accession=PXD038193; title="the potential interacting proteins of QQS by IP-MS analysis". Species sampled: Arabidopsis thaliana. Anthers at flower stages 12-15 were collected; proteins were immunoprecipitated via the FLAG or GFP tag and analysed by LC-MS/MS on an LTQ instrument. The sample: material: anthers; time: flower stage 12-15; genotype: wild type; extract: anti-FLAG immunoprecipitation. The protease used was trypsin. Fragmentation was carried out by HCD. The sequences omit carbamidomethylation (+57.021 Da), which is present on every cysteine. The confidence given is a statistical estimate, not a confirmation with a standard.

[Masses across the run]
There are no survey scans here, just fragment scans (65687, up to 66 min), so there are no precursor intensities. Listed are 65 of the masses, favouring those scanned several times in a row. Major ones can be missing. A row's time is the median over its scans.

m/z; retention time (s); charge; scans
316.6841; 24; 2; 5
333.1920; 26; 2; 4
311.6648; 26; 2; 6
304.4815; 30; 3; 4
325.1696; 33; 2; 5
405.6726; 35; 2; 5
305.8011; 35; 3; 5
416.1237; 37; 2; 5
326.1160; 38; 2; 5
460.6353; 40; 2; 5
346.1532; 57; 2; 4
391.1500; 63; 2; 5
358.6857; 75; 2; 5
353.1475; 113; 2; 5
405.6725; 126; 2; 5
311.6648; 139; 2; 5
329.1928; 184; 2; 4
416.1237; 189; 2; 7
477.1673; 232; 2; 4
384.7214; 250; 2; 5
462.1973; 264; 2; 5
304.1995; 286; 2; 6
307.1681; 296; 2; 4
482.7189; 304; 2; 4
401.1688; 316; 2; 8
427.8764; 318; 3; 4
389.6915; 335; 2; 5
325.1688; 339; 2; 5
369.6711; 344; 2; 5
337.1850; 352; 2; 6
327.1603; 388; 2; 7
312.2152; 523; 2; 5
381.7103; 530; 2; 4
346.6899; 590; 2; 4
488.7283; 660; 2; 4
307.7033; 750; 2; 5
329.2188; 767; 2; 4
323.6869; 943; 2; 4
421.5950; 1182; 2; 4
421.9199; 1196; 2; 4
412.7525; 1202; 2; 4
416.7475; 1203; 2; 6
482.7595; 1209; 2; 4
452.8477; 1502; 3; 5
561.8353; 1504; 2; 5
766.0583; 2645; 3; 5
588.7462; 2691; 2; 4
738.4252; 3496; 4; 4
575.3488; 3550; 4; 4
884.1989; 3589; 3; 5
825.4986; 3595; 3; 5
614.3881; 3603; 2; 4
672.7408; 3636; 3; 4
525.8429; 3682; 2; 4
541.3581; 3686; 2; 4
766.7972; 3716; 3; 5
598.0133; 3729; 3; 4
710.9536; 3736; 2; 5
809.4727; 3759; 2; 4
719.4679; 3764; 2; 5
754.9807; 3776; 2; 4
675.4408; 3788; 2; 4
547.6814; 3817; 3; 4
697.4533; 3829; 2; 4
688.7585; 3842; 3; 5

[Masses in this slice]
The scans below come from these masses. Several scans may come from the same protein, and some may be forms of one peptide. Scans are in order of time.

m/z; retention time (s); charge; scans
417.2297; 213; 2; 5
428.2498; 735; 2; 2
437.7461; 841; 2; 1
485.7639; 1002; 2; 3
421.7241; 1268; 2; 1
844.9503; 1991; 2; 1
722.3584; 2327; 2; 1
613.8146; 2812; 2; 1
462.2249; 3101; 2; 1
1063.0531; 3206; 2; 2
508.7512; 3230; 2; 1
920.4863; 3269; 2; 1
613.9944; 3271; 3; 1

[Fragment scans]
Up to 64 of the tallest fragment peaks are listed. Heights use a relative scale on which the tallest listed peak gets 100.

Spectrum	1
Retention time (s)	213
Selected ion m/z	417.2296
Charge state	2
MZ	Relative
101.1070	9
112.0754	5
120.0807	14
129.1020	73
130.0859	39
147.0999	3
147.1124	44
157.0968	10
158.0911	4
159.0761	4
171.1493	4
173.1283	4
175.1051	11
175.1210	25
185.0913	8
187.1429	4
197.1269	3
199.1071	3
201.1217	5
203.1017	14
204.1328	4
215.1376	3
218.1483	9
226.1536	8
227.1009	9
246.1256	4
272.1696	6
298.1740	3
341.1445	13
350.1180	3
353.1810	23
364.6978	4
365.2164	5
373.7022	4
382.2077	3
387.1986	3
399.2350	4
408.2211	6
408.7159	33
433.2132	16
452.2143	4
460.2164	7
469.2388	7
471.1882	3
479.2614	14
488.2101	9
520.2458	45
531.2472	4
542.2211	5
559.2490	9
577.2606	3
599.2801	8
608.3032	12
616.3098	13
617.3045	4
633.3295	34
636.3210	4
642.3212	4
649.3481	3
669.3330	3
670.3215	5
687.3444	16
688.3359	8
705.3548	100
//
Match: KPENFAK - 99%
Explained peaks:
705.3548,y6
129.1020,y1-H2O
147.1124,y1
130.0859,y1-NH3
408.7159,prec-NH3²⁺
353.1810,y6²⁺
687.3444,b6
479.2614,y4
120.0807,immonium F
341.1445,internal-PEN
616.3098,b5
608.3032,y5
488.2101,internal-PENF
559.2490,internal-PENFA
218.1483,y2
227.1009,internal-PE
101.1070,a1
226.1536,b2
599.2801,b5-NH3
688.3359,y6-NH3
469.2388,b4
408.2211,prec-H2O²⁺
365.2164,y3
201.1217,y2-NH3
670.3215,b6-NH3
452.2143,b4-NH3
199.1071,internal-PE-CO
669.3330,b6-H2O

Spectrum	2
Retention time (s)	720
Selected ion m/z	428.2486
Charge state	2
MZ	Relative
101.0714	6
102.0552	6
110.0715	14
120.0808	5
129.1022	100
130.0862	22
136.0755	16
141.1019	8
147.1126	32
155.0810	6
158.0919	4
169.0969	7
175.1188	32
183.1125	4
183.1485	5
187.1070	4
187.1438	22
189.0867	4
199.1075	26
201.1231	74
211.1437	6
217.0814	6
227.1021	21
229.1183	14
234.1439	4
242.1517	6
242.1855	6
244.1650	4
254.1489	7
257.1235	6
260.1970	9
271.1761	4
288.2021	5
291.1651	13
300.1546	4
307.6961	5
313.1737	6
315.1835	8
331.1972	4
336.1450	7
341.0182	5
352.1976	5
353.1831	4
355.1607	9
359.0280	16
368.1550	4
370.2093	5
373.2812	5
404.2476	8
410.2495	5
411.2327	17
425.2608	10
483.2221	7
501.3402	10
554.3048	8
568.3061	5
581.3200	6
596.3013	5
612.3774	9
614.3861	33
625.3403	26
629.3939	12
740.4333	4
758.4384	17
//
Match: PEQGALLK - 99%
Explained peaks:
129.1022,y1-H2O
147.1126,y1
199.1075,a2
130.0862,y1-NH3
227.1021,b2
758.4384,y7
629.3939,y6
501.3402,y5
612.3774,y6-NH3
260.1970,y2
355.1607,b3
483.2221,b5
242.1855,y2-H2O
257.1235,internal-QGA
102.0552,immonium E
101.0714,immonium Q
242.1517,internal-GAL
370.2093,internal-QGAL
568.3061,a6
596.3013,b6
373.2812,y3
740.4333,y7-H2O

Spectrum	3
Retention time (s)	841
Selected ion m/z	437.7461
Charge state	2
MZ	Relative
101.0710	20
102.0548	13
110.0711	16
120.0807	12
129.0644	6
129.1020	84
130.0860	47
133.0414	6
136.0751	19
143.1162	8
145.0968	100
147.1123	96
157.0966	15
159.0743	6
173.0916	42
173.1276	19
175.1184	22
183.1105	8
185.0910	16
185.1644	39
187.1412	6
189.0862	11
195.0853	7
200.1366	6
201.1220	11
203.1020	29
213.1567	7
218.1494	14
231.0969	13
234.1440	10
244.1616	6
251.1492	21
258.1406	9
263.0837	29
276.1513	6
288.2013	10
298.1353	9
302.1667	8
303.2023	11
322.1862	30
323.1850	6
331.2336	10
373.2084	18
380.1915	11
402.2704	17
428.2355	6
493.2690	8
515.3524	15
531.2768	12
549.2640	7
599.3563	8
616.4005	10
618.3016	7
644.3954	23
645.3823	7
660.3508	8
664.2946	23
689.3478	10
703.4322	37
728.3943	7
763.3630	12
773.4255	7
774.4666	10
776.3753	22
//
Match: TEEIVGVK - 99%
Explained peaks:
147.1123,y1
129.1020,y1-H2O
130.0860,y1-NH3
203.1020,a2
644.3954,y6
402.2704,y4
515.3524,y5
231.0969,b2
102.0548,immonium E
303.2023,y3
Probable co-eluting peptide: TASTLAIAK, 2+, precursor 438.26. Ions: b2 173.0916, y2 218.1494, y3 331.2336, y6 616.4005, y7 703.4322, y8 774.4666

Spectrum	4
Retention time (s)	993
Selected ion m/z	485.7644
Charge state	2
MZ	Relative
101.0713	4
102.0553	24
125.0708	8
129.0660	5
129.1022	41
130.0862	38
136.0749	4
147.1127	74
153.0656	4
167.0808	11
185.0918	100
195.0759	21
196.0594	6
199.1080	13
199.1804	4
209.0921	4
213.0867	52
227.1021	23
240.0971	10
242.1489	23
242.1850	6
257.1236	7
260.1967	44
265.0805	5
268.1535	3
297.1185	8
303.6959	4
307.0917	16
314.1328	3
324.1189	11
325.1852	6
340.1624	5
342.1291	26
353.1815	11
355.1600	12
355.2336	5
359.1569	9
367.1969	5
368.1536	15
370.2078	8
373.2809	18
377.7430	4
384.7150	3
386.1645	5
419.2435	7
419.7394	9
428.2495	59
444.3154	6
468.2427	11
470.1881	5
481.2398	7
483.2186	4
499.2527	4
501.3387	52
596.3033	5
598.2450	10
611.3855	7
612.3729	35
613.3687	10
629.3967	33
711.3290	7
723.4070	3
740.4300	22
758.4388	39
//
Relative to scan 2, this peptide measures about 115.03 Da heavier. The peaks in common include that scan's y1, y2, y3, y5, y6 and y7. Moved by the same mass: scan 2's b2 to 342.1291 (b3 here), b3 to 470.1881 (b4 here), b5 to 598.2450 (b6 here), b6 to 711.3290 (b7 here).
Match: DPEQGALLK - 99%
Explained peaks:
185.0918,a2
147.1127,y1
428.2495,y8²⁺
213.0867,b2
501.3387,y5
260.1967,y2
129.1022,y1-H2O
758.4388,y7
130.0862,y1-NH3
612.3729,y6-NH3
629.3967,y6
342.1291,b3
102.0553,immonium E
242.1489,internal-GAL
227.1021,internal-PE
740.4300,y7-H2O
195.0759,b2-H2O
373.2809,y3
199.1080,internal-PE-CO
355.1600,internal-PEQ
324.1189,b3-H2O
598.2450,b6
419.7394,y8-NH3²⁺
370.2078,internal-QGAL
257.1236,internal-QGA
419.2435,y8-H2O²⁺
711.3290,b7
444.3154,y4
242.1850,y2-H2O
470.1881,b4
129.0660,internal-GA
355.2336,internal-GALL
596.3033,internal-PEQGAL
386.1645,internal-EQGA
101.0713,immonium Q
483.2186,internal-PEQGA
209.0921,internal-PE-H2O
314.1328,a3

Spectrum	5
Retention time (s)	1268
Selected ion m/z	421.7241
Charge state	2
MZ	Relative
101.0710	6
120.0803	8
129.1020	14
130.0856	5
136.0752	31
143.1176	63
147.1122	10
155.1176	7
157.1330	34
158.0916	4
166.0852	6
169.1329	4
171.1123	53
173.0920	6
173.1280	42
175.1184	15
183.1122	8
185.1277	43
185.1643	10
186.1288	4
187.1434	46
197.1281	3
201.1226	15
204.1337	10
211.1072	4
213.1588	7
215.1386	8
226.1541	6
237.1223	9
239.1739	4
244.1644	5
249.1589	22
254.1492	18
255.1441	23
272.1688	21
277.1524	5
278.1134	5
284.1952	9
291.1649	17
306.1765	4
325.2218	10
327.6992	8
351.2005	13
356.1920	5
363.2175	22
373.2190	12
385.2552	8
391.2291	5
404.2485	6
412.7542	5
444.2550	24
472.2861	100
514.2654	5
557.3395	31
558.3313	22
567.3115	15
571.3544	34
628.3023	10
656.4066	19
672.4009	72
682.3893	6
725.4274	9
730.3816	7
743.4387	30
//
Match: TLNYFGK - 75%; alternatively none of these - 25%
Explained peaks:
187.1434,a2
136.0752,immonium Y
129.1020,y1-H2O
351.2005,y3
628.3023,y5
204.1337,y2
147.1122,y1
215.1386,b2
120.0803,immonium F
514.2654,y4
130.0856,y1-NH3
197.1281,b2-H2O

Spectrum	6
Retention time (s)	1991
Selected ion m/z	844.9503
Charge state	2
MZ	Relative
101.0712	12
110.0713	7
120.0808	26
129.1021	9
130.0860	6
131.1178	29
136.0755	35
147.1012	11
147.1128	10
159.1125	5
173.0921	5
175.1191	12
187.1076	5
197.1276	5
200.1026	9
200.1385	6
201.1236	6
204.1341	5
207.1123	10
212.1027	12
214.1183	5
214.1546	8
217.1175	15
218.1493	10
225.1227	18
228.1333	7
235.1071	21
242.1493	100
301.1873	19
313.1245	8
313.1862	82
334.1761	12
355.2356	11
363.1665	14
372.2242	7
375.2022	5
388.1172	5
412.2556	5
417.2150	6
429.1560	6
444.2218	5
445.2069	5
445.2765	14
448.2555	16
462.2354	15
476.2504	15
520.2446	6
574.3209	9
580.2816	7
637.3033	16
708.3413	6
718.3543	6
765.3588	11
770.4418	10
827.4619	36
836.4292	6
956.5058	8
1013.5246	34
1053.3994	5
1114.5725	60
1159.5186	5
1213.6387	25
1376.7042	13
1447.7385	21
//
Match: IQAYVTGEGPVENLAK - 99%
Explained peaks:
242.1493,b2
313.1862,b3
1114.5725,y11
827.4619,y8
136.0755,immonium Y
1013.5246,y10
1213.6387,y12
1447.7385,y14
235.1071,internal-AY
225.1227,b2-NH3
448.2555,a4
476.2504,b4
462.2354,internal-QAYV
445.2765,y4
363.1665,internal-QAY
1376.7042,y13
334.1761,internal-AYV
101.0712,immonium Q
770.4418,y7
218.1493,y2
207.1123,internal-AY-CO
147.1128,y1
200.1026,internal-QA
129.1021,y1-H2O
574.3209,y5
956.5058,y9
214.1546,a2
228.1333,internal-NL
130.0860,y1-NH3
201.1236,y2-NH3
200.1385,y2-H2O
836.4292,prec-NH3²⁺
197.1276,internal-PV

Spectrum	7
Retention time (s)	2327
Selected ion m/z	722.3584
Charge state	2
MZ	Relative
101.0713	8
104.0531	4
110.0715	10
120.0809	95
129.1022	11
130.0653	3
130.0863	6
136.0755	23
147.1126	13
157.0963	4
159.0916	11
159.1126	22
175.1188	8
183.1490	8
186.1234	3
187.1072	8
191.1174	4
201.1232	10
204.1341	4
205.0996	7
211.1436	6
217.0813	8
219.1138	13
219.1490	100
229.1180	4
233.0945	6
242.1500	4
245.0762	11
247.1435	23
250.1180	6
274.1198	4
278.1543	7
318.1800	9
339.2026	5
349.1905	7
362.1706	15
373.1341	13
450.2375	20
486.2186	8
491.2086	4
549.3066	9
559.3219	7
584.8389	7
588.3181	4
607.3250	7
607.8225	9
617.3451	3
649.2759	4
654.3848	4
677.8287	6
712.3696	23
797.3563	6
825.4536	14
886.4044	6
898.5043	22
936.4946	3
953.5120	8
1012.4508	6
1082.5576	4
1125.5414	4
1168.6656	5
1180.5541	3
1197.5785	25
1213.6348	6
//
Match: FVDEQIYVTAMK - 90%
Explained peaks:
219.1490,a2
120.0809,immonium F
1197.5785,y10
136.0755,immonium Y
247.1435,b2
712.3696,y6
450.2375,y4
362.1706,b3
825.4536,y7
373.1341,internal-DEQ
147.1126,y1
129.1022,y1-H2O
245.0762,internal-DE
201.1232,internal-VT
549.3066,y5
486.2186,internal-DEQI
217.0813,internal-DE-CO
101.0713,immonium Q
953.5120,y8
278.1543,y2
349.1905,y3
130.0863,y1-NH3
1082.5576,y9
491.2086,b4
242.1500,internal-QI
104.0531,immonium M
1180.5541,y10-NH3
Probable co-eluting peptide: FAVLNTGIYECR, 2+, precursor 721.86. Ions: y1 175.1188, b2 219.1138, b3 318.1800, y6 797.3563, y8 1012.4508, y9 1125.5414

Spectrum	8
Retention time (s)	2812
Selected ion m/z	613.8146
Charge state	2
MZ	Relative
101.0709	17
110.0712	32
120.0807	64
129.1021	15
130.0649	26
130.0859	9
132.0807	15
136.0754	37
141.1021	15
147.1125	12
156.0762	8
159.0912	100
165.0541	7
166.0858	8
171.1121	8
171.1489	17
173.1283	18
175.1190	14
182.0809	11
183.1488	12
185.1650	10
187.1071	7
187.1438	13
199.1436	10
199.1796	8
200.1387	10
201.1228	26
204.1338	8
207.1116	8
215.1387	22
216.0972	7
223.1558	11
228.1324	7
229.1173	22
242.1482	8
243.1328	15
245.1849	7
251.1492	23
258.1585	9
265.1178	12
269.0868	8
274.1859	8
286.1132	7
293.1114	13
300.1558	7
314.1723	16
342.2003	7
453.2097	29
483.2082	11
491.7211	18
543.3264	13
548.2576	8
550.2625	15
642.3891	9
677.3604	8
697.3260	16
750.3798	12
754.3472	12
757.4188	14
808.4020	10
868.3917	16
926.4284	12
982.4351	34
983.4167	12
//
Match: HLSDPFGNNLL - 99%
Explained peaks:
120.0807,immonium F
982.4351,b9
110.0712,immonium H
453.2097,b4
251.1492,b2
491.7211,b9²⁺
868.3917,b8
697.3260,b6
550.2625,b5
754.3472,b7
223.1558,a2
483.2082,b9-NH3²⁺
548.2576,b10²⁺
677.3604,y6
286.1132,internal-GNN
245.1849,y2
342.2003,y3-NH3

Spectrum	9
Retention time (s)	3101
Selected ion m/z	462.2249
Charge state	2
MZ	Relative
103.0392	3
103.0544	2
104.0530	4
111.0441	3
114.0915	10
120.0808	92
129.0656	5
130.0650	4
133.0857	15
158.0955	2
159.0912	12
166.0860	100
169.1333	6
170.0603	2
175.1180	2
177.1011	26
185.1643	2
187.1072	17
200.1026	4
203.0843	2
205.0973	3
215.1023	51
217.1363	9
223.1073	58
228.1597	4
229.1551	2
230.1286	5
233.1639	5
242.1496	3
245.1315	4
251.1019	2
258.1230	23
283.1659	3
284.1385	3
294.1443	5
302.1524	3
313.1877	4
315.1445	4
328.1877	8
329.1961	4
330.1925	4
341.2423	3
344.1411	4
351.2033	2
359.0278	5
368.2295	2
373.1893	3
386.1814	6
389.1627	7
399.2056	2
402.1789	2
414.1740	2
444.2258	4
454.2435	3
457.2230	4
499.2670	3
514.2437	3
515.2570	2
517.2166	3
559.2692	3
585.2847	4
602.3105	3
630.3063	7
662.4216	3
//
Match: WAMLGAAGF - 99%
Explained peaks:
166.0860,y1
120.0808,immonium F
223.1073,y2
258.1230,b2
159.0912,immonium W
217.1363,internal-ML-CO
630.3063,b6
389.1627,b3
129.0656,internal-GA
230.1286,a2
294.1443,y3
245.1315,internal-ML
104.0530,immonium M
200.1026,internal-GAA
313.1877,internal-LGAA
242.1496,internal-LGA
602.3105,a6
205.0973,y2-H2O
559.2692,b5
373.1893,internal-AMLG
302.1524,internal-MLG
203.0843,internal-AM

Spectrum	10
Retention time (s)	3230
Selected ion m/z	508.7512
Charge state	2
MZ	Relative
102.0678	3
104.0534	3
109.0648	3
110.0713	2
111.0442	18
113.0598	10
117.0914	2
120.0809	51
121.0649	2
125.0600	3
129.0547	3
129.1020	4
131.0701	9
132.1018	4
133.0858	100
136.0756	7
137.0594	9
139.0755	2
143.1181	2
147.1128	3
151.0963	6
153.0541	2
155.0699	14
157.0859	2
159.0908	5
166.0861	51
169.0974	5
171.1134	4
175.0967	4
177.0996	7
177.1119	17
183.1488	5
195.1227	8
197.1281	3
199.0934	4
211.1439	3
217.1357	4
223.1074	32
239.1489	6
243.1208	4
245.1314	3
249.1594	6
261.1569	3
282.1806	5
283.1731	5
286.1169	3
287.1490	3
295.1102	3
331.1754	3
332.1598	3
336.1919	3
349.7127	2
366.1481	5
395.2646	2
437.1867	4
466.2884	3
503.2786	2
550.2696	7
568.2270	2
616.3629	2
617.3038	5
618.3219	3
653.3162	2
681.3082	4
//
Match: LAM[Oxidation]FAMLGF - 98%
Explained peaks:
120.0809,immonium F
166.0861,y1
223.1074,y2
550.2696,b5
366.1481,internal-AM[Oxidation]F
681.3082,b6
437.1867,internal-AM[Oxidation]FA
104.0534,immonium M
332.1598,b3
336.1919,y3
653.3162,a6

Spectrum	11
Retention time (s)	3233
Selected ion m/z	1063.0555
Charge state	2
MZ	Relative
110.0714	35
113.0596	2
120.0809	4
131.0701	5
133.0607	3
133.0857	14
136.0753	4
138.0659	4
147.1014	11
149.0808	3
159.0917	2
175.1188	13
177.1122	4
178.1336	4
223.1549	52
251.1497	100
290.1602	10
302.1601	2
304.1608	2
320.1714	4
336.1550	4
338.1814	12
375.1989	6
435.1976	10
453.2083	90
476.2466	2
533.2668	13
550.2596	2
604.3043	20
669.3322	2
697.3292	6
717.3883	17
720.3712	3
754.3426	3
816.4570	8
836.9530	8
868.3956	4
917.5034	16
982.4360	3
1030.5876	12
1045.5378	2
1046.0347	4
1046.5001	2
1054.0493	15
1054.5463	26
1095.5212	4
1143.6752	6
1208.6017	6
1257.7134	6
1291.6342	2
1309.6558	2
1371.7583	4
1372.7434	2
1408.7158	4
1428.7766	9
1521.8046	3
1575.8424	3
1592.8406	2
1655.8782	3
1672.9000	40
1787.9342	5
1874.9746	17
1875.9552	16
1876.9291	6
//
Against scan 8, this peptide measures about 898.48 Da heavier. Shared peaks include that scan's b2, b4, b5, b6, b8 and b9. Moved by the same mass: scan 8's y2 to 1143.6752 (y11 here), y6 to 1575.8424 (y15 here).
Match: HLSDPFGNNLLTVIAGTAER - 99%
Explained peaks:
251.1497,b2
453.2083,b4
223.1549,a2
1672.9000,y16
110.0714,immonium H
1054.5463,prec-NH3²⁺
604.3043,y6
717.3883,y7
917.5034,y9
1054.0493,prec-H2O²⁺
533.2668,y5
175.1188,y1
1030.5876,y10
338.1814,b3
435.1976,b4-H2O
1428.7766,y14
836.9530,y16²⁺
816.4570,y8
1257.7134,y12
375.1989,y3
697.3292,b6
1143.6752,y11
1208.6017,b11
1787.9342,y17
1095.5212,b10
1408.7158,b13
320.1714,b3-H2O
868.3956,b8
1371.7583,y13
120.0809,immonium F
982.4360,b9
1521.8046,b14
1655.8782,y16-NH3
1575.8424,y15
304.1608,y2
476.2466,y4
669.3322,a6
1592.8406,b15
1291.6342,b12-H2O
550.2596,b5
1309.6558,b12

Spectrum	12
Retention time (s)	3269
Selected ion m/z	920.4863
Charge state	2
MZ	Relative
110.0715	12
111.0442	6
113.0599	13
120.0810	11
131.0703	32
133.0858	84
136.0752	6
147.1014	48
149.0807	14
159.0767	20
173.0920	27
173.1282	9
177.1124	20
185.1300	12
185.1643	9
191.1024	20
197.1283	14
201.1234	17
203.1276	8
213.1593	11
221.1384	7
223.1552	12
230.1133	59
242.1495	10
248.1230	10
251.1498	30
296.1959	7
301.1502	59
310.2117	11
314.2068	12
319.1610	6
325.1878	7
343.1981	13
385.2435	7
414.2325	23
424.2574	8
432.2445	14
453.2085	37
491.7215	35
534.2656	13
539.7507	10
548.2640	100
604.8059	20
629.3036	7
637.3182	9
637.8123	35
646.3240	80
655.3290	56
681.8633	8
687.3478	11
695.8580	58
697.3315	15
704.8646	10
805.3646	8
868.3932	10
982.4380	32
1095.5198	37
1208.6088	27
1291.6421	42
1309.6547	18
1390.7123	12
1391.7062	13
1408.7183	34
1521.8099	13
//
Against scan 11, this peptide measures about 285.14 Da lighter. Recurring here: that scan's b6, b8, b9, b10, b11, b12, b13 and b14. Moved by the same mass: scan 11's y4 to 191.1024 (y2 here), y5 to 248.1230 (y3 here), y6 to 319.1610 (y4 here), y7 to 432.2445 (y5 here).
Match: HLSDPFGNNLLTVIAGTA - 99%
Explained peaks:
548.2640,b10²⁺
646.3240,b12-H2O²⁺
230.1133,y3-H2O
301.1502,y4-H2O
695.8580,b13-H2O²⁺
655.3290,b12²⁺
1291.6421,b12-H2O
1095.5198,b10
453.2085,b4
491.7215,b9²⁺
1408.7183,b13
982.4380,b9
251.1498,b2
173.0920,y2-H2O
1208.6088,b11
414.2325,y5-H2O
191.1024,y2
159.0767,internal-GT
604.8059,b11²⁺
1309.6547,b12
201.1234,internal-LS
697.3315,b6
432.2445,y5
1521.8099,b14
343.1981,internal-IAGT
1391.7062,b13-H2O 13C
1390.7123,b13-H2O
110.0715,immonium H
223.1552,a2
314.2068,internal-LTV
185.1300,internal-IA
213.1593,internal-VI
120.0810,immonium F
248.1230,y3
704.8646,b13²⁺
539.7507,b10-NH3²⁺
242.1495,internal-IAG
868.3932,b8
173.1282,internal-LS-CO
185.1643,internal-VI-CO
296.1959,internal-LTV-H2O
385.2435,internal-TVIA
319.1610,y4

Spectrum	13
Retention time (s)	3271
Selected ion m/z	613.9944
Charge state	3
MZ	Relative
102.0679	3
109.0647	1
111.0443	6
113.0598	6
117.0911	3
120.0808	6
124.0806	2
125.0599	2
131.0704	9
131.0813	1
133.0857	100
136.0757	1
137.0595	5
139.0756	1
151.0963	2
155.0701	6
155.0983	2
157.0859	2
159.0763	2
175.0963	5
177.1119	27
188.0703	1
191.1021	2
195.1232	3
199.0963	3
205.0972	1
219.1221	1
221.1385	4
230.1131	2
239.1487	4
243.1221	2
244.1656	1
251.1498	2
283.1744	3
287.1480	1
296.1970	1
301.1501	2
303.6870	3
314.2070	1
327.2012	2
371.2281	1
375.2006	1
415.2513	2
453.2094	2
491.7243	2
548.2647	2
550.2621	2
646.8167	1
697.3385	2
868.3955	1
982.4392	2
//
The same neutral mass as scan 12, at another charge and at about the same time. Shared peaks include that scan's b2, b4, b8, b9, b9²⁺, b10²⁺ and y2.
Match: HLSDPFGNNLLTVIAGTA - 90%
Explained peaks:
120.0808,immonium F
453.2094,b4
491.7243,b9²⁺
550.2621,b5
251.1498,b2
191.1021,y2
230.1131,y3-H2O
301.1501,y4-H2O
548.2647,b10²⁺
982.4392,b9
646.8167,b12-NH3²⁺
868.3955,b8

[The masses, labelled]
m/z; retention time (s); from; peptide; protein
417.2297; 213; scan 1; KPENFAK; LHCB5
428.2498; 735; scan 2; PEQGALLK; LHCB5
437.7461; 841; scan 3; TEEIVGVK; GSTU7
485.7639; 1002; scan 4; DPEQGALLK; LHCB5
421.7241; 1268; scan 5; TLNYFGK (uncertain); LHCB5, if the peptide is right
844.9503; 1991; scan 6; IQAYVTGEGPVENLAK; LHCB5
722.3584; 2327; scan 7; FVDEQIYVTAMK; GSTU7
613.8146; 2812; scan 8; HLSDPFGNNLL; LHCB5
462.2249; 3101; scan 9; WAMLGAAGF; LHCB5
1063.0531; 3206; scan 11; HLSDPFGNNLLTVIAGTAER; LHCB5
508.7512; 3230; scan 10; LAM[Oxidation]FAMLGF; LHCB5
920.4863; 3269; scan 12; HLSDPFGNNLLTVIAGTA; LHCB5
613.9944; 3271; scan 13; HLSDPFGNNLLTVIAGTA; LHCB5

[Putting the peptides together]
- Scans 1, 2, 4, 6, 8, 9, 10, 11, 12 and 13: 9 peptides of Chlorophyll a-b binding protein CP26, chloroplastic (LHCB5, Q9XF89). These scans cover residues 103-109, 120-128, 214-222, 231-239 and 241-276 of its 280 residues. Scan 5 may belong here too.
- Scans 3 and 7: 2 peptides of Glutathione S-transferase U7 (GSTU7, Q9ZW24). These scans cover residues 105-116 and 171-178 of its 227 residues.